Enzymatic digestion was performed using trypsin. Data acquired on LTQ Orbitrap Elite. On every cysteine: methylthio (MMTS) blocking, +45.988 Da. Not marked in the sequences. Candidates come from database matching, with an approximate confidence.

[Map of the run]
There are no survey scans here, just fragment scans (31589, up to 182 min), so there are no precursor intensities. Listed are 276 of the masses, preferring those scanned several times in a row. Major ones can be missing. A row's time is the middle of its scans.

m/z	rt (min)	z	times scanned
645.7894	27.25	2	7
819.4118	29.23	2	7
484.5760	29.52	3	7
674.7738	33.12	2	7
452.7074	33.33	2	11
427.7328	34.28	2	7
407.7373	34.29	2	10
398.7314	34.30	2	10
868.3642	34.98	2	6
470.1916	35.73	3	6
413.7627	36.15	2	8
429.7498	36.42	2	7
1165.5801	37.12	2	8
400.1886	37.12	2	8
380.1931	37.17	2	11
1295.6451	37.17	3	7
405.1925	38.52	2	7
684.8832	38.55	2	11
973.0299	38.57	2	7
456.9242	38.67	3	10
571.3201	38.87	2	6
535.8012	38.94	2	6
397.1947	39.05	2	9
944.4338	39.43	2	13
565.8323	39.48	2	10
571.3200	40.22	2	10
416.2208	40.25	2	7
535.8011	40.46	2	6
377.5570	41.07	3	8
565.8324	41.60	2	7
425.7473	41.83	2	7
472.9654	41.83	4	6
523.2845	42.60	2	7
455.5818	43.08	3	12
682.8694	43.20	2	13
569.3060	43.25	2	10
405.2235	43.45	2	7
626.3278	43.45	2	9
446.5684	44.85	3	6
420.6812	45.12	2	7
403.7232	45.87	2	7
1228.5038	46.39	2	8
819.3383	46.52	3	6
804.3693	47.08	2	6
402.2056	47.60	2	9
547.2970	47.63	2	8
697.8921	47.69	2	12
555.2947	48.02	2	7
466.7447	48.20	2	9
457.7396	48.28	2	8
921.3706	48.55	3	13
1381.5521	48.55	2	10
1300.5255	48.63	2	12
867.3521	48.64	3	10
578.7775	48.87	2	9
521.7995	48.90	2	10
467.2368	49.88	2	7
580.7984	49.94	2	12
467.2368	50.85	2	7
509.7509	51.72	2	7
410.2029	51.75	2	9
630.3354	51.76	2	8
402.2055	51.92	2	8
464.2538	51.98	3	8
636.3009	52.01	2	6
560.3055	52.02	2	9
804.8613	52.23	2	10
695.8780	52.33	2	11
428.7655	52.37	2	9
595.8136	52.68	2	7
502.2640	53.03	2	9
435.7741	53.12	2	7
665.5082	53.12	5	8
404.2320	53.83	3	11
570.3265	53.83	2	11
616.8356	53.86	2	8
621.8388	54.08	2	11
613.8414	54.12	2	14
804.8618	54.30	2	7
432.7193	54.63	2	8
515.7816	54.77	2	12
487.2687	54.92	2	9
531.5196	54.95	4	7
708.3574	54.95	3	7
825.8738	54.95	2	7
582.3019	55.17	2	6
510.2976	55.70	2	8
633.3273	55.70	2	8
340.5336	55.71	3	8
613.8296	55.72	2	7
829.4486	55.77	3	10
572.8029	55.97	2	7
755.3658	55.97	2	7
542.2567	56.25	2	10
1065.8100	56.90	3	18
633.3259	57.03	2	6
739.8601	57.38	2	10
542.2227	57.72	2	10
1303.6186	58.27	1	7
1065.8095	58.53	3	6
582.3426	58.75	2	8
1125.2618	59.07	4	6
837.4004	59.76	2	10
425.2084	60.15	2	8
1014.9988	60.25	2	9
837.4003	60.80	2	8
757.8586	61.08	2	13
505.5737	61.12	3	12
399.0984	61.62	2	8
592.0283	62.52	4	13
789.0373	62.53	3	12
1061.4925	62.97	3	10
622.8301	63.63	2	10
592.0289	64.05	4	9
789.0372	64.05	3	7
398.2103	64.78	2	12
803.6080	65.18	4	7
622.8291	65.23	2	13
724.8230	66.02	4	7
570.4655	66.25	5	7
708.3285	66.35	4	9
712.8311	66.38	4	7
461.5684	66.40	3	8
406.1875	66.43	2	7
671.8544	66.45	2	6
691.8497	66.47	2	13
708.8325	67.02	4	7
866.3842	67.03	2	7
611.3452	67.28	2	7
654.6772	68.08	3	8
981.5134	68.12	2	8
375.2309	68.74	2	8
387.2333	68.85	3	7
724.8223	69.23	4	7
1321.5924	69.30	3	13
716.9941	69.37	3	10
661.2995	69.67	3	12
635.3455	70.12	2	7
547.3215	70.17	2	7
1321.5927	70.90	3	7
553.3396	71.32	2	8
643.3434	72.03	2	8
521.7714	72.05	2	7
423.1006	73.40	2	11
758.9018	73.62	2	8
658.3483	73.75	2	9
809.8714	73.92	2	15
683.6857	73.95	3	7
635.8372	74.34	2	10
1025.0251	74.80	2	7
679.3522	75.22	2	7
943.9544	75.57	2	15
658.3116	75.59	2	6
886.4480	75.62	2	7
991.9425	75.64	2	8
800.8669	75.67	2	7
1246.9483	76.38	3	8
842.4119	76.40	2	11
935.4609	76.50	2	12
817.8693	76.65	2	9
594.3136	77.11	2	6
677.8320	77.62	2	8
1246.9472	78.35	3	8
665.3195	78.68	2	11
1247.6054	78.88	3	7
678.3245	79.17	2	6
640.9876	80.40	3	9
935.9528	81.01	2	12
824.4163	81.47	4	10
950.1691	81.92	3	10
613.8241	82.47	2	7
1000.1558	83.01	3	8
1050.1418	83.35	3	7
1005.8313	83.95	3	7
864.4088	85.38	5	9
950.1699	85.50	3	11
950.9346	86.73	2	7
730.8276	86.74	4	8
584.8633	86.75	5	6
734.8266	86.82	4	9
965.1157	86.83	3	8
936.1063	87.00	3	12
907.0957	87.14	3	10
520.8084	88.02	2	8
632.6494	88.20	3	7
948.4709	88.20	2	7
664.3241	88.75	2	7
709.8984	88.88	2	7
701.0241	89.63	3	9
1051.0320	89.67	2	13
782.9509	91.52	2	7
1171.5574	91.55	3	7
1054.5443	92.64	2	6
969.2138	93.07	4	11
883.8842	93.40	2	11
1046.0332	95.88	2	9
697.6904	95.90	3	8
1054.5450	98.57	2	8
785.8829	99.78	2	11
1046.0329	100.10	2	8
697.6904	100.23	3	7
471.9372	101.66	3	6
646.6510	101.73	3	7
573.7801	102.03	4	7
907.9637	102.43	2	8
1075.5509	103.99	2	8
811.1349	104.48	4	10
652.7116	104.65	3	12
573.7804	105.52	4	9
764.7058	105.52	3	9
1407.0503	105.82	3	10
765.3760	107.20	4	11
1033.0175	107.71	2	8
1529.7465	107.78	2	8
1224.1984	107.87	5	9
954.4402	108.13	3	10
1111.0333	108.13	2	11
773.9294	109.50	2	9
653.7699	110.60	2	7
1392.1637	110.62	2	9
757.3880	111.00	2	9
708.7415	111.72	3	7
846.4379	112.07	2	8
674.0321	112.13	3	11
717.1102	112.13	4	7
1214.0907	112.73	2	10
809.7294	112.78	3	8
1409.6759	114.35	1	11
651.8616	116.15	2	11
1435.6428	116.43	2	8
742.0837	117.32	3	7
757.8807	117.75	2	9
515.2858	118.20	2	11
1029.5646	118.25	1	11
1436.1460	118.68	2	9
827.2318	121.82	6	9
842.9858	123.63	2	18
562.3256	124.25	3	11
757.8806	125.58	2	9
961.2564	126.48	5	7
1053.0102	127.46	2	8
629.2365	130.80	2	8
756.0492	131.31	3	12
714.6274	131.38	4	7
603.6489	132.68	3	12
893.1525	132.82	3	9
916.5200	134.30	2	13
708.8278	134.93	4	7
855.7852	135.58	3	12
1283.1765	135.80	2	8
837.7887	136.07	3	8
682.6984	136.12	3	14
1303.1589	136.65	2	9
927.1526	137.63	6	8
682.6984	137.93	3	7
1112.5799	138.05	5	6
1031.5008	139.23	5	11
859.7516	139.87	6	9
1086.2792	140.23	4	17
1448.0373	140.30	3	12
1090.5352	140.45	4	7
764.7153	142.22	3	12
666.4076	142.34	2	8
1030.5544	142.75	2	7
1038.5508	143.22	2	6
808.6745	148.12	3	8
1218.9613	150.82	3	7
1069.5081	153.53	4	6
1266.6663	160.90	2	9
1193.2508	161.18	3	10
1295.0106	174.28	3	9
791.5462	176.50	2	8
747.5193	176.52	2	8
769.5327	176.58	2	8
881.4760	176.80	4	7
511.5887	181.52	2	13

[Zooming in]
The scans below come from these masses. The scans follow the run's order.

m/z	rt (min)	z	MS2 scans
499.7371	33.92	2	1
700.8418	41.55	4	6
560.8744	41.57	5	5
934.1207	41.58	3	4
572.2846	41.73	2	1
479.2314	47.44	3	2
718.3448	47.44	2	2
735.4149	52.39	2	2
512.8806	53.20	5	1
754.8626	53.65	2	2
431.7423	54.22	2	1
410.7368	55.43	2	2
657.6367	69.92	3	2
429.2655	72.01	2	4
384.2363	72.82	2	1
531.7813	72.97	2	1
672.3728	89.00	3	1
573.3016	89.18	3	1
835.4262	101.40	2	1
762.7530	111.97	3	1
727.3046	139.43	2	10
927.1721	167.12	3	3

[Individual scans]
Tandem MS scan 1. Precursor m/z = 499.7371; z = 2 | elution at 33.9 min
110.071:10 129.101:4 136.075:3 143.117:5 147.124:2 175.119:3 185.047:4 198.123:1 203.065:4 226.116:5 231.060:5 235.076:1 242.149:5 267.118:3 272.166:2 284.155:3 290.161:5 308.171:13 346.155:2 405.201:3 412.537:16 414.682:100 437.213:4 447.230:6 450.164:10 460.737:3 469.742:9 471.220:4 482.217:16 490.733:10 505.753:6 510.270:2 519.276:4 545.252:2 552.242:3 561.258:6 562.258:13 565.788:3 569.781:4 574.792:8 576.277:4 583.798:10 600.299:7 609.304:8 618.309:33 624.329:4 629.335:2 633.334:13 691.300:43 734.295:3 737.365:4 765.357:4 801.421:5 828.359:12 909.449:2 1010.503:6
Interpretation: GIHEDSANR
Confidence: 0.99
Fragment annotation:
110.071 10 immonium H
129.101 4 ?
136.075 3 ?
143.117 5 a2
147.124 2 ?
175.119 3 y1
185.047 4 ?
198.123 1 ?
203.065 4 internal-DS
226.116 5 ?
231.060 5 ?
235.076 1 ?
242.149 5 ?
267.118 3 ?
272.166 2 ?
284.155 3 ?
290.161 5 b3-H2O
308.171 13 b3
346.155 2 y6++
405.201 3 ?
412.537 16 ?
414.682 100 y7++
437.213 4 b4
447.230 6 y4
450.164 10 ?
460.737 3 ?
469.742 9 ?
471.220 4 y8++
482.217 16 ?
490.733 10 precursor-H2O++
505.753 6 ?
510.270 2 ?
519.276 4 ?
545.252 2 ?
552.242 3 b5
561.258 6 ?
562.258 13 y5
565.788 3 ?
569.781 4 ?
574.792 8 ?
576.277 4 ?
583.798 10 ?
600.299 7 ?
609.304 8 ?
618.309 33 ?
624.329 4 ?
629.335 2 ?
633.334 13 ?
691.300 43 y6
734.295 3 ?
737.365 4 ?
765.357 4 ?
801.421 5 ?
828.359 12 y7
909.449 2 ?
1010.503 6 ?

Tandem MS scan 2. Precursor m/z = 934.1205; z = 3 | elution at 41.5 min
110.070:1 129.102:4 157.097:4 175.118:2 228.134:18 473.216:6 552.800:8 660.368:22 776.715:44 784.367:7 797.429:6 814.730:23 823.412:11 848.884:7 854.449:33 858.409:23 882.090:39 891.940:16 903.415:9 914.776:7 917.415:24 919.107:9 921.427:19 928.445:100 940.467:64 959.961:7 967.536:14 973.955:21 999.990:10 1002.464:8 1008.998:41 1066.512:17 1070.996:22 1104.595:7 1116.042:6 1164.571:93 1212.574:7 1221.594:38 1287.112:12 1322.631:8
Interpretation: GVAMNPVDHPHGGGNQQHIGHPSTLSR
Confidence: 0.99
Fragment annotation:
110.070 1 immonium H
129.102 4 a2
157.097 4 b2
175.118 2 y1
228.134 18 b3
473.216 6 b5
552.800 8 y10++
660.368 22 y6
776.715 44 ?
784.367 7 b8
797.429 6 y7
814.730 23 ?
823.412 11 y16++
848.884 7 b17++
854.449 33 y8
858.409 23 y24+++
882.090 39 y25+++
891.940 16 y17++
903.415 9 b9-H2O
914.776 7 ?
917.415 24 b18++
919.107 9 ?
921.427 19 b9
928.445 100 precursor-NH3+++
940.467 64 y18++
959.961 7 ?
967.536 14 y9
973.955 21 b19++
999.990 10 y19-H2O++
1002.464 8 b20++
1008.998 41 y19++
1066.512 17 y20++
1070.996 22 b21++
1104.595 7 y10
1116.042 6 y21++
1164.571 93 y22++
1212.574 7 ?
1221.594 38 y23++
1287.112 12 y24++
1322.631 8 y25++

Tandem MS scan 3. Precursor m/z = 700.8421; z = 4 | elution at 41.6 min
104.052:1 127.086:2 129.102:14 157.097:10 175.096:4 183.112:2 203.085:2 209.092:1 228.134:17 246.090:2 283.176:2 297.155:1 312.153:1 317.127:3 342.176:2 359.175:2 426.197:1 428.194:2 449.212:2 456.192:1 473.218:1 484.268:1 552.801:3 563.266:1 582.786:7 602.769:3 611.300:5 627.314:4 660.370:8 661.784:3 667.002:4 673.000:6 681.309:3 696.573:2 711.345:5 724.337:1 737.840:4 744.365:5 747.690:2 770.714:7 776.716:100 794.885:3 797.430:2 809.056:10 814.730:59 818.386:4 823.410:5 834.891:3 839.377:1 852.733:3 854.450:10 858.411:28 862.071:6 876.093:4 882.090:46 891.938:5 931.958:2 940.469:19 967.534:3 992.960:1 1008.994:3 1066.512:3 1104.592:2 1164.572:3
Same neutral mass as scan 2, in a different charge state and at about the same time. Recurring here: that scan's y16++, y17++, y18++, y19++, y20++, y22++, y24+++ and y25+++.
Interpretation: GVAMNPVDHPHGGGNQQHIGHPSTLSR
Confidence: 0.99
Fragment annotation:
104.052 1 immonium M
127.086 2 ?
129.102 14 a2
157.097 10 b2
175.096 4 ?
183.112 2 ?
203.085 2 internal-AM
209.092 1 ?
228.134 17 b3
246.090 2 internal-MN
283.176 2 ?
297.155 1 ?
312.153 1 internal-PVD
317.127 3 internal-AMN
342.176 2 ?
359.175 2 b4
426.197 1 internal-NPVD
428.194 2 ?
449.212 2 internal-PVDH
456.192 1 b5-NH3
473.218 1 b5
484.268 1 y9++
552.801 3 y10++
563.266 1 ?
582.786 7 ?
602.769 3 ?
611.300 5 ?
627.314 4 y18+++
660.370 8 y6
661.784 3 ?
667.002 4 ?
673.000 6 y19+++
681.309 3 ?
696.573 2 ?
711.345 5 y20+++
724.337 1 ?
737.840 4 ?
744.365 5 y21+++
747.690 2 ?
770.714 7 ?
776.716 100 y22+++
794.885 3 ?
797.430 2 y7
809.056 10 ?
814.730 59 y23+++
818.386 4 ?
823.410 5 y16++
834.891 3 ?
839.377 1 ?
852.733 3 ?
854.450 10 y8
858.411 28 y24+++
862.071 6 ?
876.093 4 ?
882.090 46 y25+++
891.938 5 y17++
931.958 2 y18-NH3++
940.469 19 y18++
967.534 3 y9
992.960 1 ?
1008.994 3 y19++
1066.512 3 y20++
1104.592 2 y10
1164.572 3 y22++

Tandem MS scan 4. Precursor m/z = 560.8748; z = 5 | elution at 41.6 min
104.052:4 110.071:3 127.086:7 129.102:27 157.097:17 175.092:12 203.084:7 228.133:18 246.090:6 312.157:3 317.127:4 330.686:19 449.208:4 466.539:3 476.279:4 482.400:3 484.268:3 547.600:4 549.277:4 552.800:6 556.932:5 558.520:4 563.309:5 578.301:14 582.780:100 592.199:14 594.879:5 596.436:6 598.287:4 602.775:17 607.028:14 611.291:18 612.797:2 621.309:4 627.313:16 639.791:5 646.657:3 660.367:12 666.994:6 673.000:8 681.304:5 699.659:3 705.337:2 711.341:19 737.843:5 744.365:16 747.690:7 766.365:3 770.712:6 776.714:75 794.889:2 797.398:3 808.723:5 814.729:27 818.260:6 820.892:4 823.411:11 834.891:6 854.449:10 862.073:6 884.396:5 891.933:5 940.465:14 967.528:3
The same neutral mass as scan 3, at another charge and at about the same time. Recurring here: that scan's y17++, y18++, y18+++, y19+++, y20+++, y21+++, y22+++ and y23+++.
Interpretation: GVAMNPVDHPHGGGNQQHIGHPSTLSR
Confidence: 0.99
Fragment annotation:
104.052 4 immonium M
110.071 3 immonium H
127.086 7 ?
129.102 27 a2
157.097 17 b2
175.092 12 ?
203.084 7 internal-AM
228.133 18 b3
246.090 6 internal-MN
312.157 3 internal-PVD
317.127 4 internal-AMN
330.686 19 y6++
449.208 4 ?
466.539 3 ?
476.279 4 y4
482.400 3 ?
484.268 3 y9++
547.600 4 ?
549.277 4 y16+++
552.800 6 y10++
556.932 5 ?
558.520 4 ?
563.309 5 y5
578.301 14 ?
582.780 100 ?
592.199 14 ?
594.879 5 ?
596.436 6 ?
598.287 4 ?
602.775 17 ?
607.028 14 ?
611.291 18 ?
612.797 2 ?
621.309 4 ?
627.313 16 y18+++
639.791 5 ?
646.657 3 ?
660.367 12 y6
666.994 6 ?
673.000 8 y19+++
681.304 5 ?
699.659 3 ?
705.337 2 ?
711.341 19 y20+++
737.843 5 ?
744.365 16 y21+++
747.690 7 ?
766.365 3 ?
770.712 6 ?
776.714 75 y22+++
794.889 2 y15++
797.398 3 ?
808.723 5 ?
814.729 27 y23+++
818.260 6 ?
820.892 4 ?
823.411 11 y16++
834.891 6 ?
854.449 10 y8
862.073 6 ?
884.396 5 ?
891.933 5 y17++
940.465 14 y18++
967.528 3 y9

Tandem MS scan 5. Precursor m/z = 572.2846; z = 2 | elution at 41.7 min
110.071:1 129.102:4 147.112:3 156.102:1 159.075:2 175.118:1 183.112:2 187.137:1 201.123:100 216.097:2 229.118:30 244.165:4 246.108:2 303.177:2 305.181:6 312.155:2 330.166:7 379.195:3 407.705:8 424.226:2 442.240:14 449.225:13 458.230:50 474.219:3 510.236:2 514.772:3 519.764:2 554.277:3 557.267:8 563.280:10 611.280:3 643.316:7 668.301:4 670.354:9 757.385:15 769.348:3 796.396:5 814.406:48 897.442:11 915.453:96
Interpretation: DITGSLDHGTK
Confidence: 0.99
Fragment annotation:
110.071 1 immonium H
129.102 4 y1-H2O
147.112 3 y1
156.102 1 ?
159.075 2 internal-TG
175.118 1 ?
183.112 2 ?
187.137 1 ?
201.123 100 a2
216.097 2 ?
229.118 30 b2
244.165 4 ?
246.108 2 internal-TGS
303.177 2 ?
305.181 6 y3
312.155 2 b3-H2O
330.166 7 b3
379.195 3 y7++
407.705 8 y8++
424.226 2 y4-H2O
442.240 14 y4
449.225 13 y9-H2O++
458.230 50 y9++
474.219 3 b5
510.236 2 ?
514.772 3 y10++
519.764 2 ?
554.277 3 ?
557.267 8 y5
563.280 10 precursor-H2O++
611.280 3 ?
643.316 7 ?
668.301 4 ?
670.354 9 y6
757.385 15 y7
769.348 3 ?
796.396 5 y8-H2O
814.406 48 y8
897.442 11 y9-H2O
915.453 96 y9

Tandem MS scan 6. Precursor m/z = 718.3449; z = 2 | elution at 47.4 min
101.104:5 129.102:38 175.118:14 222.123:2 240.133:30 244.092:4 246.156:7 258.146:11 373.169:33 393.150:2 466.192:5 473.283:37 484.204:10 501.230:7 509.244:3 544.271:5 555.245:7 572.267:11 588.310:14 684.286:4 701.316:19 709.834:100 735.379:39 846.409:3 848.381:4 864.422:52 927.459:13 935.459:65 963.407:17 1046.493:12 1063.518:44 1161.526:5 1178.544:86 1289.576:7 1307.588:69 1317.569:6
Interpretation: KEDQAEFDNLAR
Confidence: 0.99
Fragment annotation:
101.104 5 ?
129.102 38 ?
175.118 14 y1
222.123 2 ?
240.133 30 b2-H2O
244.092 4 internal-DQ
246.156 7 y2
258.146 11 b2
373.169 33 b3
393.150 2 ?
466.192 5 ?
473.283 37 y4
484.204 10 b4-NH3
501.230 7 b4
509.244 3 ?
544.271 5 a5
555.245 7 b5-NH3
572.267 11 b5
588.310 14 y5
684.286 4 b6-NH3
701.316 19 b6
709.834 100 precursor-NH3++
735.379 39 y6
846.409 3 y7-H2O
848.381 4 b7
864.422 52 y7
927.459 13 ?
935.459 65 y8
963.407 17 b8
1046.493 12 y9-NH3
1063.518 44 y9
1161.526 5 y10-NH3
1178.544 86 y10
1289.576 7 y11-H2O
1307.588 69 y11
1317.569 6 ?

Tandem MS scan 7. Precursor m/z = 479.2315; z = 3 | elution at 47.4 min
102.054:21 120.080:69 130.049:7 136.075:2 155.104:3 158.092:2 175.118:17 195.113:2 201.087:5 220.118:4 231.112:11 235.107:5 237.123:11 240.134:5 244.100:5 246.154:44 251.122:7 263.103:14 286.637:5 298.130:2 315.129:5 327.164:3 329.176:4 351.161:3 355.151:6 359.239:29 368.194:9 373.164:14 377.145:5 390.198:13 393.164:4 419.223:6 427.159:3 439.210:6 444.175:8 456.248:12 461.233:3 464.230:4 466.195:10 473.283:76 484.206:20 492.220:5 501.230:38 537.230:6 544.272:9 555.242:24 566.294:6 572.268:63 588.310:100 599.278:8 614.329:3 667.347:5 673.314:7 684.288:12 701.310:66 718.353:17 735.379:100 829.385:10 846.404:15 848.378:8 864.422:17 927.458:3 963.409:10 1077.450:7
Same neutral mass as scan 6, in a different charge state and at about the same time. Recurring here: that scan's b7, b8, y1, y2, y4, y5, y6 and y7.
Interpretation: KEDQAEFDNLAR
Confidence: 0.99
Fragment annotation:
102.054 21 immonium E
120.080 69 immonium F
130.049 7 ?
136.075 2 ?
155.104 3 ?
158.092 2 y1-NH3
175.118 17 y1
195.113 2 ?
201.087 5 internal-AE
220.118 4 ?
231.112 11 ?
235.107 5 internal-FD-CO
237.123 11 ?
240.134 5 b2-H2O
244.100 5 ?
246.154 44 y2
251.122 7 b4++
263.103 14 internal-FD
286.637 5 b5++
298.130 2 ?
315.129 5 internal-DQA
327.164 3 ?
329.176 4 ?
351.161 3 b6++
355.151 6 ?
359.239 29 y3
368.194 9 y6++
373.164 14 ?
377.145 5 internal-FDN
390.198 13 ?
393.164 4 ?
419.223 6 ?
427.159 3 ?
439.210 6 ?
444.175 8 internal-EDQA
456.248 12 ?
461.233 3 ?
464.230 4 ?
466.195 10 ?
473.283 76 y4
484.206 20 b4-NH3
492.220 5 ?
501.230 38 b4
537.230 6 ?
544.272 9 a5
555.242 24 b5-NH3
566.294 6 ?
572.268 63 b5
588.310 100 y5
599.278 8 ?
614.329 3 ?
667.347 5 ?
673.314 7 a6
684.288 12 b6-NH3
701.310 66 b6
718.353 17 y6-NH3
735.379 100 y6
829.385 10 ?
846.404 15 y7-H2O
848.378 8 b7
864.422 17 y7
927.458 3 ?
963.409 10 b8
1077.450 7 b9

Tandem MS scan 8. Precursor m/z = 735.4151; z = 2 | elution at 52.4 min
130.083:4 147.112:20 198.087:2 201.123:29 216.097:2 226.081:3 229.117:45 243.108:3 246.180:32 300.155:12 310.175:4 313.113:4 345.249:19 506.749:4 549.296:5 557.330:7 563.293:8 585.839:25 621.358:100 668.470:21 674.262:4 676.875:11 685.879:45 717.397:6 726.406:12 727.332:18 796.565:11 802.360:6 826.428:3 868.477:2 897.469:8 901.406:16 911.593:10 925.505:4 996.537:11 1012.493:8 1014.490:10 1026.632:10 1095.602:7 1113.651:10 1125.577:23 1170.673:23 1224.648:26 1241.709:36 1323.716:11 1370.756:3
Interpretation: VEAGSDDKPLIVVK
Confidence: 0.99
Fragment annotation:
130.083 4 ?
147.112 20 y1
198.087 2 internal-AGS-H2O
201.123 29 a2
216.097 2 internal-AGS
226.081 3 ?
229.117 45 b2
243.108 3 ?
246.180 32 y2
300.155 12 b3
310.175 4 ?
313.113 4 ?
345.249 19 y3
506.749 4 b10++
549.296 5 ?
557.330 7 y10++
563.293 8 b11++
585.839 25 y11++
621.358 100 y12++
668.470 21 y6
674.262 4 b7
676.875 11 y13-H2O++
685.879 45 y13++
717.397 6 ?
726.406 12 precursor-H2O++
727.332 18 ?
796.565 11 y7
802.360 6 b8
826.428 3 ?
868.477 2 ?
897.469 8 ?
901.406 16 ?
911.593 10 y8
925.505 4 ?
996.537 11 ?
1012.493 8 b10
1014.490 10 ?
1026.632 10 ?
1095.602 7 ?
1113.651 10 y10
1125.577 23 b11
1170.673 23 y11
1224.648 26 b12
1241.709 36 y12
1323.716 11 b13
1370.756 3 y13

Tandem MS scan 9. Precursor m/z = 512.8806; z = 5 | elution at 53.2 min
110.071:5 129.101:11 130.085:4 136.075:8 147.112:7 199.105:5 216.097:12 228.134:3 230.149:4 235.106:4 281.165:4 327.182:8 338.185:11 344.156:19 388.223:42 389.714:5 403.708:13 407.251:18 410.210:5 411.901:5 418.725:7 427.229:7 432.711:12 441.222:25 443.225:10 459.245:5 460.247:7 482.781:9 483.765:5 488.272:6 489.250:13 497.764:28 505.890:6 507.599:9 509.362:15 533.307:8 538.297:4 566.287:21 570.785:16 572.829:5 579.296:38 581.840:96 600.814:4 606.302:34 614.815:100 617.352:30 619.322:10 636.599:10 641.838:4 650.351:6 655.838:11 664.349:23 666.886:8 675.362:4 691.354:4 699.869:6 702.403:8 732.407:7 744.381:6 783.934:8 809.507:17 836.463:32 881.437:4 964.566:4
Interpretation: QTRPFNHLYAVAPTKPHDQLVK
Confidence: 0.99
Fragment annotation:
110.071 5 immonium H
129.101 11 y1-H2O
130.085 4 y1-NH3
136.075 8 immonium Y
147.112 7 y1
199.105 5 ?
216.097 12 ?
228.134 3 ?
230.149 4 internal-TK
235.106 4 internal-YA
281.165 4 ?
327.182 8 ?
338.185 11 ?
344.156 19 ?
388.223 42 y10+++
389.714 5 ?
403.708 13 ?
407.251 18 ?
410.210 5 b10+++
411.901 5 y11+++
418.725 7 ?
427.229 7 ?
432.711 12 b7-NH3++
441.222 25 b7++
443.225 10 ?
459.245 5 ?
460.247 7 ?
482.781 9 y8++
483.765 5 ?
488.272 6 ?
489.250 13 b8-NH3++
497.764 28 b8++
505.890 6 ?
507.599 9 ?
509.362 15 ?
533.307 8 y9++
538.297 4 ?
566.287 21 ?
570.785 16 b9-NH3++
572.829 5 y10-H2O++
579.296 38 b9++
581.840 96 ?
600.814 4 ?
606.302 34 b10-NH3++
614.815 100 b10++
617.352 30 y11++
619.322 10 ?
636.599 10 ?
641.838 4 ?
650.351 6 ?
655.838 11 b11-NH3++
664.349 23 b11++
666.886 8 y12++
675.362 4 ?
691.354 4 b12-NH3++
699.869 6 b12++
702.403 8 y13++
732.407 7 ?
744.381 6 b6
783.934 8 y14++
809.507 17 ?
836.463 32 y7
881.437 4 b7
964.566 4 y8

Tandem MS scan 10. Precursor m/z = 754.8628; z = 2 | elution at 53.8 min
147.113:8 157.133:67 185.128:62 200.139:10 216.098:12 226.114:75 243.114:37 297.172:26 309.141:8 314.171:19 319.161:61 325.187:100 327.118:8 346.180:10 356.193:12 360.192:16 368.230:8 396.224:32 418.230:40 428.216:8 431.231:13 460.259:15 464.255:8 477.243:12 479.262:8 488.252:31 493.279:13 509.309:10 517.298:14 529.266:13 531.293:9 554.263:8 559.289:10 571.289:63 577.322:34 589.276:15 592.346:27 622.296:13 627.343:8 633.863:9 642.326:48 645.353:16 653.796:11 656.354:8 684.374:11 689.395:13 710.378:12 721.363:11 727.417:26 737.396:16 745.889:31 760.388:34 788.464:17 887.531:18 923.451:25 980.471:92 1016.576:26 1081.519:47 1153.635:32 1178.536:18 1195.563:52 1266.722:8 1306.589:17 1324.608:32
Interpretation: ALENTGYDQVVGDK
Confidence: 0.99
Fragment annotation:
147.113 8 y1
157.133 67 a2
185.128 62 b2
200.139 10 ?
216.098 12 internal-NT
226.114 75 ?
243.114 37 ?
297.172 26 ?
309.141 8 ?
314.171 19 b3
319.161 61 y3
325.187 100 ?
327.118 8 ?
346.180 10 ?
356.193 12 ?
360.192 16 ?
368.230 8 ?
396.224 32 ?
418.230 40 y4
428.216 8 b4
431.231 13 ?
460.259 15 ?
464.255 8 ?
477.243 12 ?
479.262 8 ?
488.252 31 ?
493.279 13 ?
509.309 10 ?
517.298 14 y5
529.266 13 b5
531.293 9 ?
554.263 8 ?
559.289 10 ?
571.289 63 ?
577.322 34 ?
589.276 15 y11-H2O++
592.346 27 ?
622.296 13 ?
627.343 8 y6-H2O
633.863 9 ?
642.326 48 ?
645.353 16 y6
653.796 11 y12-H2O++
656.354 8 ?
684.374 11 ?
689.395 13 ?
710.378 12 ?
721.363 11 ?
727.417 26 ?
737.396 16 ?
745.889 31 ?
760.388 34 y7
788.464 17 ?
887.531 18 ?
923.451 25 y8
980.471 92 y9
1016.576 26 ?
1081.519 47 y10
1153.635 32 ?
1178.536 18 y11-NH3
1195.563 52 y11
1266.722 8 ?
1306.589 17 y12-H2O
1324.608 32 y12

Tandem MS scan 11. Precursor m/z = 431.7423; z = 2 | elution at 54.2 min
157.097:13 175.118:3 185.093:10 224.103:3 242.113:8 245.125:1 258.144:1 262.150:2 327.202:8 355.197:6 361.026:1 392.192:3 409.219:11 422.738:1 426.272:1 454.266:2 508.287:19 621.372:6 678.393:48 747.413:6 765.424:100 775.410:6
Interpretation: PSGLVFSR
Confidence: 0.99
Fragment annotation:
157.097 13 a2
175.118 3 y1
185.093 10 b2
224.103 3 b3-H2O
242.113 8 b3
245.125 1 y2-NH3
258.144 1 internal-SGL
262.150 2 y2
327.202 8 a4
355.197 6 b4
361.026 1 ?
392.192 3 y3-NH3
409.219 11 y3
422.738 1 precursor-H2O++
426.272 1 a5
454.266 2 b5
508.287 19 y4
621.372 6 y5
678.393 48 y6
747.413 6 y7-H2O
765.424 100 y7
775.410 6 ?

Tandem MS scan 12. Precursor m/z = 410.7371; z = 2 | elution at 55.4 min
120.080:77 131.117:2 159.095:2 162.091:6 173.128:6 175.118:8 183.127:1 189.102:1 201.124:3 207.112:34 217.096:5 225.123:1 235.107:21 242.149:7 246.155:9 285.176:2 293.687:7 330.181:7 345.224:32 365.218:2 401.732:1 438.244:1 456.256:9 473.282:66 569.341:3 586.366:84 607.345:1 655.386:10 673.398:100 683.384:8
Interpretation: FSLQVAR
Confidence: 0.99
Fragment annotation:
120.080 77 immonium F
131.117 2 ?
159.095 2 ?
162.091 6 ?
173.128 6 internal-SL-CO
175.118 8 y1
183.127 1 ?
189.102 1 ?
201.124 3 internal-SL
207.112 34 a2
217.096 5 b2-H2O
225.123 1 ?
235.107 21 b2
242.149 7 internal-LQ
246.155 9 y2
285.176 2 y5-NH3++
293.687 7 y5++
330.181 7 b3-H2O
345.224 32 y3
365.218 2 ?
401.732 1 precursor-H2O++
438.244 1 ?
456.256 9 y4-NH3
473.282 66 y4
569.341 3 y5-NH3
586.366 84 y5
607.345 1 ?
655.386 10 y6-H2O
673.398 100 y6
683.384 8 ?

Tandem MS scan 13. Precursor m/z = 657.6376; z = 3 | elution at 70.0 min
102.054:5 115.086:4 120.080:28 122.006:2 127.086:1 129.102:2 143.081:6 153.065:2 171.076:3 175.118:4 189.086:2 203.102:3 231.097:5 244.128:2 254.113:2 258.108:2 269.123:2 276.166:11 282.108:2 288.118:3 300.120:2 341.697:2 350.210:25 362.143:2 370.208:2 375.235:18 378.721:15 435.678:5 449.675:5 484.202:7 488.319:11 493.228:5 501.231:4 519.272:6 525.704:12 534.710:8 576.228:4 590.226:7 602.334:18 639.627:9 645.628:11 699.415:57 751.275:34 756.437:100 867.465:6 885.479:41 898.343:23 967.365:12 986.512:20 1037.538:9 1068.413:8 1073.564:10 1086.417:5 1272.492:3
Interpretation: AADKDTCFSTEGPNLVTR
Confidence: 0.99
Fragment annotation:
102.054 5 immonium E
115.086 4 a2
120.080 28 immonium F
122.006 2 ?
127.086 1 ?
129.102 2 ?
143.081 6 b2
153.065 2 ?
171.076 3 internal-ST-H2O
175.118 4 y1
189.086 2 internal-ST
203.102 3 internal-TE-CO
231.097 5 internal-TE
244.128 2 internal-DK
254.113 2 ?
258.108 2 b3
269.123 2 internal-GPN
276.166 11 y2
282.108 2 ?
288.118 3 internal-TEG
300.120 2 ?
341.697 2 y6-NH3++
350.210 25 y6++
362.143 2 ?
370.208 2 y7-NH3++
375.235 18 y3
378.721 15 y7++
435.678 5 ?
449.675 5 b8++
484.202 7 b5-NH3
488.319 11 y4
493.228 5 ?
501.231 4 b5
519.272 6 ?
525.704 12 ?
534.710 8 b10-H2O++
576.228 4 ?
590.226 7 ?
602.334 18 ?
639.627 9 ?
645.628 11 ?
699.415 57 y6
751.275 34 b7
756.437 100 y7
867.465 6 y8-H2O
885.479 41 y8
898.343 23 b8
967.365 12 b9-H2O
986.512 20 ?
1037.538 9 ?
1068.413 8 b10-H2O
1073.564 10 y10
1086.417 5 b10
1272.492 3 b12

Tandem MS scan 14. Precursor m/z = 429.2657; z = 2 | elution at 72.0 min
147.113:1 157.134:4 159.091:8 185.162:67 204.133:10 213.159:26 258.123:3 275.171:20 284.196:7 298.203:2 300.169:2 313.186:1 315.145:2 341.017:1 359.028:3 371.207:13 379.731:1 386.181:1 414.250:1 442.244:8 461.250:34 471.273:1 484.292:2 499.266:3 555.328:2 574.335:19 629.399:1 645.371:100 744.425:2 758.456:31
Interpretation: VLAIWAGK
Confidence: 0.99
Fragment annotation:
147.113 1 y1
157.134 4 ?
159.091 8 immonium W
185.162 67 a2
204.133 10 y2
213.159 26 b2
258.123 3 internal-WA
275.171 20 y3
284.196 7 b3
298.203 2 ?
300.169 2 internal-IW
313.186 1 ?
315.145 2 internal-WAG
341.017 1 ?
359.028 3 ?
371.207 13 internal-AIW
379.731 1 y7++
386.181 1 ?
414.250 1 ?
442.244 8 internal-AIWA
461.250 34 y4
471.273 1 ?
484.292 2 internal-LAIW
499.266 3 ?
555.328 2 ?
574.335 19 y5
629.399 1 ?
645.371 100 y6
744.425 2 ?
758.456 31 y7

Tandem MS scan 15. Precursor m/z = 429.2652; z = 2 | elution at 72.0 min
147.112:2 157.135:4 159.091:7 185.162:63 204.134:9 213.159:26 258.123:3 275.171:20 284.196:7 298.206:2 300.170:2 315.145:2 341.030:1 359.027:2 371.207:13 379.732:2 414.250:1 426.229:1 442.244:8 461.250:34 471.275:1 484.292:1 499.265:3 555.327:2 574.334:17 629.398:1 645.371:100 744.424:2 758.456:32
Same precursor as scan 14 and at about the same time. Shared peaks include scan 14's y1, y2, y3, y4, y5, y6, y7 and y7++.
Interpretation: VLAIWAGK
Confidence: 0.99
Fragment annotation:
147.112 2 y1
157.135 4 ?
159.091 7 immonium W
185.162 63 a2
204.134 9 y2
213.159 26 b2
258.123 3 internal-WA
275.171 20 y3
284.196 7 b3
298.206 2 ?
300.170 2 internal-IW
315.145 2 internal-WAG
341.030 1 ?
359.027 2 ?
371.207 13 internal-AIW
379.732 2 y7++
414.250 1 ?
426.229 1 ?
442.244 8 internal-AIWA
461.250 34 y4
471.275 1 ?
484.292 1 internal-LAIW
499.265 3 ?
555.327 2 ?
574.334 17 y5
629.398 1 ?
645.371 100 y6
744.424 2 ?
758.456 32 y7

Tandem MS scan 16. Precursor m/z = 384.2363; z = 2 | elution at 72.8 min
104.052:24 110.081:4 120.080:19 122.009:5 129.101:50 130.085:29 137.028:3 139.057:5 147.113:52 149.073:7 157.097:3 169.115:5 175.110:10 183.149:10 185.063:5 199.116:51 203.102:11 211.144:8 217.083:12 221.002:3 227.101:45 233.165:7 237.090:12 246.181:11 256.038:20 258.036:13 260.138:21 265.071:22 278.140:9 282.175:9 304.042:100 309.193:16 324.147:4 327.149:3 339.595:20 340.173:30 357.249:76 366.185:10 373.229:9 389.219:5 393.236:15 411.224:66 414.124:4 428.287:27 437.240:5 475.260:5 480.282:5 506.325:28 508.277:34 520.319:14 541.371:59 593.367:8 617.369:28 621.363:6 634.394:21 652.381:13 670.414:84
Interpretation: PELAPIK
Confidence: 0.99
Fragment annotation:
104.052 24 ?
110.081 4 ?
120.080 19 ?
122.009 5 ?
129.101 50 y1-H2O
130.085 29 y1-NH3
137.028 3 ?
139.057 5 ?
147.113 52 y1
149.073 7 ?
157.097 3 ?
169.115 5 ?
175.110 10 ?
183.149 10 internal-PI-CO
185.063 5 ?
199.116 51 ?
203.102 11 ?
211.144 8 internal-PI
217.083 12 ?
221.002 3 ?
227.101 45 b2
233.165 7 ?
237.090 12 ?
246.181 11 ?
256.038 20 ?
258.036 13 ?
260.138 21 ?
265.071 22 ?
278.140 9 ?
282.175 9 ?
304.042 100 ?
309.193 16 ?
324.147 4 ?
327.149 3 ?
339.595 20 ?
340.173 30 ?
357.249 76 y3
366.185 10 ?
373.229 9 ?
389.219 5 ?
393.236 15 ?
411.224 66 b4
414.124 4 ?
428.287 27 y4
437.240 5 ?
475.260 5 ?
480.282 5 a5
506.325 28 ?
508.277 34 b5
520.319 14 ?
541.371 59 y5
593.367 8 a6
617.369 28 ?
621.363 6 b6
634.394 21 ?
652.381 13 ?
670.414 84 y6

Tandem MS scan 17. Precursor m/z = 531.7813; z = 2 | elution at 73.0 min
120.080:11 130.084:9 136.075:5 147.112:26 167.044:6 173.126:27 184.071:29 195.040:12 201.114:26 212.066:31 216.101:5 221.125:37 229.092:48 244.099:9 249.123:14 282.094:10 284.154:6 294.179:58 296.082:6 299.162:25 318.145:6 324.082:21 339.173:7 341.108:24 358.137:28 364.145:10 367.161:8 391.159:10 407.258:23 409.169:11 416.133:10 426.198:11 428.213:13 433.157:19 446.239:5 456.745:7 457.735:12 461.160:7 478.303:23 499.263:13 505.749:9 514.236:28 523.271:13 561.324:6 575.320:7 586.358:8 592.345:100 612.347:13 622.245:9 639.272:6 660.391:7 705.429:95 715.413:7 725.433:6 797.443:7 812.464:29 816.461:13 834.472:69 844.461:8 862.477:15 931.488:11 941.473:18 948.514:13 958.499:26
Interpretation: NNEINALFK
Confidence: 0.99
Fragment annotation:
120.080 11 immonium F
130.084 9 ?
136.075 5 ?
147.112 26 y1
167.044 6 ?
173.126 27 ?
184.071 29 ?
195.040 12 ?
201.114 26 ?
212.066 31 b2-NH3
216.101 5 ?
221.125 37 ?
229.092 48 b2
244.099 9 ?
249.123 14 ?
282.094 10 ?
284.154 6 ?
294.179 58 y2
296.082 6 ?
299.162 25 ?
318.145 6 ?
324.082 21 ?
339.173 7 ?
341.108 24 b3-NH3
358.137 28 b3
364.145 10 ?
367.161 8 ?
391.159 10 ?
407.258 23 ?
409.169 11 ?
416.133 10 ?
426.198 11 ?
428.213 13 internal-EINA
433.157 19 ?
446.239 5 internal-NALF
456.745 7 ?
457.735 12 ?
461.160 7 ?
478.303 23 y4
499.263 13 ?
505.749 9 ?
514.236 28 ?
523.271 13 precursor-NH3++
561.324 6 ?
575.320 7 y5-NH3
586.358 8 ?
592.345 100 y5
612.347 13 ?
622.245 9 ?
639.272 6 b6-NH3
660.391 7 ?
705.429 95 y6
715.413 7 ?
725.433 6 ?
797.443 7 ?
812.464 29 ?
816.461 13 y7-H2O
834.472 69 y7
844.461 8 ?
862.477 15 ?
931.488 11 y8-NH3
941.473 18 ?
948.514 13 y8
958.499 26 ?

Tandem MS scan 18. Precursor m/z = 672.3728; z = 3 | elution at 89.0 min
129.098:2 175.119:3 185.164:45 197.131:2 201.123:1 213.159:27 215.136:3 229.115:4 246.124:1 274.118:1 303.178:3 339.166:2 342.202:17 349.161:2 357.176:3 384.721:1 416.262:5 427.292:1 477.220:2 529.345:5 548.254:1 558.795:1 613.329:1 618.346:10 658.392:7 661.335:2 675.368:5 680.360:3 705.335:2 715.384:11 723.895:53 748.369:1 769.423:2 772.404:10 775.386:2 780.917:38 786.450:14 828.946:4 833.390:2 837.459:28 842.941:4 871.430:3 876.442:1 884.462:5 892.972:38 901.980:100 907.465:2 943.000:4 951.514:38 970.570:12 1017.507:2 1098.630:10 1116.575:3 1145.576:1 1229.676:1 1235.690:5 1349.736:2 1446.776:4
Interpretation: IVEINPNHQAIQELLQR
Confidence: 0.99
Fragment annotation:
129.098 2 ?
175.119 3 y1
185.164 45 a2
197.131 2 ?
201.123 1 ?
213.159 27 b2
215.136 3 ?
229.115 4 ?
246.124 1 ?
274.118 1 ?
303.178 3 y2
339.166 2 internal-EIN-H2O
342.202 17 b3
349.161 2 internal-PNH
357.176 3 internal-EIN
384.721 1 y6-H2O++
416.262 5 y3
427.292 1 ?
477.220 2 internal-PNHQ
529.345 5 y4
548.254 1 internal-PNHQA
558.795 1 b10++
613.329 1 ?
618.346 10 y10++
658.392 7 y5
661.335 2 ?
675.368 5 y11++
680.360 3 ?
705.335 2 ?
715.384 11 y12-NH3++
723.895 53 y12++
748.369 1 ?
769.423 2 y6-NH3
772.404 10 y13-NH3++
775.386 2 ?
780.917 38 y13++
786.450 14 y6
828.946 4 y14-NH3++
833.390 2 ?
837.459 28 y14++
842.941 4 ?
871.430 3 ?
876.442 1 ?
884.462 5 ?
892.972 38 y15-H2O++
901.980 100 y15++
907.465 2 ?
943.000 4 y16-NH3++
951.514 38 y16++
970.570 12 y8
1017.507 2 ?
1098.630 10 y9
1116.575 3 b10
1145.576 1 ?
1229.676 1 b11
1235.690 5 y10
1349.736 2 y11
1446.776 4 y12

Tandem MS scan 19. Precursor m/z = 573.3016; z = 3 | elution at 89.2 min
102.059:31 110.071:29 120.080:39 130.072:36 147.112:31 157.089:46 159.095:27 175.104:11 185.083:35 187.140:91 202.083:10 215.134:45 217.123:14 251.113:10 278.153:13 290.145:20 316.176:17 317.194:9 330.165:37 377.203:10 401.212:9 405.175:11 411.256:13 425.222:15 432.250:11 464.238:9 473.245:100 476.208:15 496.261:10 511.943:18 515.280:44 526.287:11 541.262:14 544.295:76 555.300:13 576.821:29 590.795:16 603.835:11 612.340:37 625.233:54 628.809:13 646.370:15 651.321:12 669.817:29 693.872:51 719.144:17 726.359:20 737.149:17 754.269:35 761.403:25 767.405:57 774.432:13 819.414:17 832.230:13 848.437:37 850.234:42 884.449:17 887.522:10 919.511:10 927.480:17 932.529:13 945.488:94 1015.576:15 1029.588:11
Interpretation: SPFYAHQLHVLFMK
Confidence: 0.99
Fragment annotation:
102.059 31 ?
110.071 29 immonium H
120.080 39 immonium F
130.072 36 ?
147.112 31 y1
157.089 46 ?
159.095 27 ?
175.104 11 ?
185.083 35 ?
187.140 91 ?
202.083 10 ?
215.134 45 ?
217.123 14 ?
251.113 10 ?
278.153 13 y2
290.145 20 ?
316.176 17 ?
317.194 9 ?
330.165 37 ?
377.203 10 ?
401.212 9 ?
405.175 11 ?
411.256 13 ?
425.222 15 y3
432.250 11 ?
464.238 9 ?
473.245 100 ?
476.208 15 ?
496.261 10 ?
511.943 18 y12+++
515.280 44 ?
526.287 11 ?
541.262 14 b9++
544.295 76 ?
555.300 13 ?
576.821 29 y9++
590.795 16 b10++
603.835 11 ?
612.340 37 y10++
625.233 54 ?
628.809 13 ?
646.370 15 ?
651.321 12 ?
669.817 29 ?
693.872 51 y11++
719.144 17 ?
726.359 20 ?
737.149 17 ?
754.269 35 ?
761.403 25 ?
767.405 57 y12++
774.432 13 y6
819.414 17 ?
832.230 13 ?
848.437 37 ?
850.234 42 ?
884.449 17 ?
887.522 10 y7
919.511 10 ?
927.480 17 ?
932.529 13 ?
945.488 94 ?
1015.576 15 y8
1029.588 11 ?

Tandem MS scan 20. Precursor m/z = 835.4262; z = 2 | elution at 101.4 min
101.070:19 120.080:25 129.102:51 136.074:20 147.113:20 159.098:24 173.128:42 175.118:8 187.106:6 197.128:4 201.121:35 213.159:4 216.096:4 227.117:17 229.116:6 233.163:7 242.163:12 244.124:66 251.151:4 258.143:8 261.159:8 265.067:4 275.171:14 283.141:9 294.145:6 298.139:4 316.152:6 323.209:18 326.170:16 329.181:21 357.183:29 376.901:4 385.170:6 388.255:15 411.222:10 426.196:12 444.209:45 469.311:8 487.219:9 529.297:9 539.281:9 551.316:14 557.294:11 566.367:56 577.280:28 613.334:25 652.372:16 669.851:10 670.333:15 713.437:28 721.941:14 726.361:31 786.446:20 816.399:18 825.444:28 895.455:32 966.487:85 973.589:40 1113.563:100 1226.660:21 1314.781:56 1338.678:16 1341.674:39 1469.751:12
Interpretation: SIQDLFANETYLQK
Confidence: 0.99
Fragment annotation:
101.070 19 immonium Q
120.080 25 immonium F
129.102 51 y1-H2O
136.074 20 immonium Y
147.113 20 y1
159.098 24 ?
173.128 42 a2
175.118 8 ?
187.106 6 ?
197.128 4 ?
201.121 35 b2
213.159 4 ?
216.096 4 ?
227.117 17 ?
229.116 6 internal-DL
233.163 7 internal-LF-CO
242.163 12 ?
244.124 66 ?
251.151 4 ?
258.143 8 y2-NH3
261.159 8 internal-LF
265.067 4 ?
275.171 14 y2
283.141 9 ?
294.145 6 ?
298.139 4 ?
316.152 6 ?
323.209 18 ?
326.170 16 ?
329.181 21 b3
357.183 29 ?
376.901 4 ?
385.170 6 ?
388.255 15 y3
411.222 10 ?
426.196 12 b4-H2O
444.209 45 b4
469.311 8 ?
487.219 9 ?
529.297 9 a5
539.281 9 b5-H2O
551.316 14 y4
557.294 11 b5
566.367 56 ?
577.280 28 ?
613.334 25 ?
652.372 16 y5
669.851 10 ?
670.333 15 ?
713.437 28 ?
721.941 14 ?
726.361 31 y12-H2O++
786.446 20 ?
816.399 18 ?
825.444 28 ?
895.455 32 y7
966.487 85 y8
973.589 40 ?
1113.563 100 y9
1226.660 21 y10
1314.781 56 ?
1338.678 16 ?
1341.674 39 y11
1469.751 12 y12

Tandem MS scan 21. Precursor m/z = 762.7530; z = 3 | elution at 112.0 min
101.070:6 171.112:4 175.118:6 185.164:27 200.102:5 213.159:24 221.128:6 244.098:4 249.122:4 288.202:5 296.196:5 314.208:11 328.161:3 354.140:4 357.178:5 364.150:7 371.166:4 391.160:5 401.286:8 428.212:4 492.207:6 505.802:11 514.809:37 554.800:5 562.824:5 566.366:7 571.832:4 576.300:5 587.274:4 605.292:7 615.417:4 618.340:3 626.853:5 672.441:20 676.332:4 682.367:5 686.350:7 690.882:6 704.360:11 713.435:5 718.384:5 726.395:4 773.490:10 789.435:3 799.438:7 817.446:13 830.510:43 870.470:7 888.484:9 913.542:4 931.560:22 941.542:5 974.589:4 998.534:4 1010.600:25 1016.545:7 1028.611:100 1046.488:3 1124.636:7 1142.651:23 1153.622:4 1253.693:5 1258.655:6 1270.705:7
Interpretation: VLTFDQLAQQNPTGTGTILLR
Confidence: 0.99
Fragment annotation:
101.070 6 immonium Q
171.112 4 ?
175.118 6 y1
185.164 27 a2
200.102 5 internal-AQ
213.159 24 b2
221.128 6 internal-TF-CO
244.098 4 ?
249.122 4 internal-TF
288.202 5 y2
296.196 5 b3-H2O
314.208 11 b3
328.161 3 internal-AQQ
354.140 4 ?
357.178 5 internal-DQL
364.150 7 internal-TFD
371.166 4 internal-QQN
391.160 5 internal-FDQ
401.286 8 y3
428.212 4 internal-DQLA
492.207 6 internal-TFDQ
505.802 11 y10-H2O++
514.809 37 y10++
554.800 5 ?
562.824 5 y11-H2O++
566.366 7 ?
571.832 4 y11++
576.300 5 b5
587.274 4 ?
605.292 7 ?
615.417 4 y5
618.340 3 ?
626.853 5 y12-H2O++
672.441 20 y6
676.332 4 ?
682.367 5 ?
686.350 7 b6-H2O
690.882 6 y13-H2O++
704.360 11 b6
713.435 5 ?
718.384 5 ?
726.395 4 y14-H2O++
773.490 10 y7
789.435 3 ?
799.438 7 b7-H2O
817.446 13 b7
830.510 43 y8
870.470 7 b8-H2O
888.484 9 b8
913.542 4 y9-H2O
931.560 22 y9
941.542 5 ?
974.589 4 ?
998.534 4 b9-H2O
1010.600 25 y10-H2O
1016.545 7 b9
1028.611 100 y10
1046.488 3 ?
1124.636 7 y11-H2O
1142.651 23 y11
1153.622 4 ?
1253.693 5 y12-NH3
1258.655 6 b11
1270.705 7 y12

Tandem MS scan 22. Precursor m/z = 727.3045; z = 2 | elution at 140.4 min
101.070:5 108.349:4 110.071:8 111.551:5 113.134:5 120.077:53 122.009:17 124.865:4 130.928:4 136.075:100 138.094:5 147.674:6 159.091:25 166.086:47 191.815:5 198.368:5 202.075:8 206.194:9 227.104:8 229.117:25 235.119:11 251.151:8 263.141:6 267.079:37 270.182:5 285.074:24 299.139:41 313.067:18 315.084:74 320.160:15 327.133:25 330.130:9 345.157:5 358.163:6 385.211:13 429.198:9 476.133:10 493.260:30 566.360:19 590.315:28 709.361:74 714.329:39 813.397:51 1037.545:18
Interpretation: no peptide assigned

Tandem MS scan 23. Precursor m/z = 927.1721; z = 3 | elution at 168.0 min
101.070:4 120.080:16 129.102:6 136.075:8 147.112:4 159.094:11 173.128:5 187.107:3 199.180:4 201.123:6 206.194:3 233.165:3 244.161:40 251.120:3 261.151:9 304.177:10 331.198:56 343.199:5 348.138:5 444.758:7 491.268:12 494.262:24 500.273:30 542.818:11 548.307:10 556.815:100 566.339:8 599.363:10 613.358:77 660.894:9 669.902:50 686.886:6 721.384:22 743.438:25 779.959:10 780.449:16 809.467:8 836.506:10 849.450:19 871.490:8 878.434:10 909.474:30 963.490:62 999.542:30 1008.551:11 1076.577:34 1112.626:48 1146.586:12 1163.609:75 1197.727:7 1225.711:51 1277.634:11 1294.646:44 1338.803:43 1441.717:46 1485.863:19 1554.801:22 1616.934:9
Interpretation: FRPQLQTQLILFMSLNQNIYSPK
Confidence: 0.99
Fragment annotation:
101.070 4 immonium Q
120.080 16 immonium F
129.102 6 y1-H2O
136.075 8 immonium Y
147.112 4 y1
159.094 11 ?
173.128 5 internal-SL-CO
187.107 3 ?
199.180 4 ?
201.123 6 internal-SL
206.194 3 ?
233.165 3 ?
244.161 40 ?
251.120 3 ?
261.151 9 ?
304.177 10 b2
331.198 56 y3
343.199 5 internal-LQT
348.138 5 ?
444.758 7 ?
491.268 12 b8-H2O++
494.262 24 y4
500.273 30 b8++
542.818 11 ?
548.307 10 b9-NH3++
556.815 100 b9++
566.339 8 ?
599.363 10 ?
613.358 77 b10++
660.894 9 b11-H2O++
669.902 50 b11++
686.886 6 ?
721.384 22 y6
743.438 25 b12++
779.959 10 ?
780.449 16 ?
809.467 8 ?
836.506 10 ?
849.450 19 y7
871.490 8 b7
878.434 10 ?
909.474 30 ?
963.490 62 y8
999.542 30 b8
1008.551 11 ?
1076.577 34 y9
1112.626 48 b9
1146.586 12 y10-NH3
1163.609 75 y10
1197.727 7 ?
1225.711 51 b10
1277.634 11 y11-NH3
1294.646 44 y11
1338.803 43 b11
1441.717 46 y12
1485.863 19 b12
1554.801 22 y13
1616.934 9 ?

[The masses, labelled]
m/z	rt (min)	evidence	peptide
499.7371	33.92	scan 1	GIHEDSANR
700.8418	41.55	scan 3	GVAMNPVDHPHGGGNQQHIGHPSTLSR
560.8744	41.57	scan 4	GVAMNPVDHPHGGGNQQHIGHPSTLSR
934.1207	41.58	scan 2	GVAMNPVDHPHGGGNQQHIGHPSTLSR
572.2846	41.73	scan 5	DITGSLDHGTK
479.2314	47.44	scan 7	KEDQAEFDNLAR
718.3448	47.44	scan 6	KEDQAEFDNLAR
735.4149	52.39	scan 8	VEAGSDDKPLIVVK
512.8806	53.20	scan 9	QTRPFNHLYAVAPTKPHDQLVK
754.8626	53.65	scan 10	ALENTGYDQVVGDK
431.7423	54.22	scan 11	PSGLVFSR
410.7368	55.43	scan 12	FSLQVAR
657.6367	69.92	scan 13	AADKDTCFSTEGPNLVTR
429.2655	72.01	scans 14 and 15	VLAIWAGK
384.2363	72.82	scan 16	PELAPIK
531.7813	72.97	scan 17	NNEINALFK
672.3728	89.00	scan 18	IVEINPNHQAIQELLQR
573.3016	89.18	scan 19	SPFYAHQLHVLFMK
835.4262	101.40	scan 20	SIQDLFANETYLQK
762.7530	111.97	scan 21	VLTFDQLAQQNPTGTGTILLR
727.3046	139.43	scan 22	unassigned
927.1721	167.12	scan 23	FRPQLQTQLILFMSLNQNIYSPK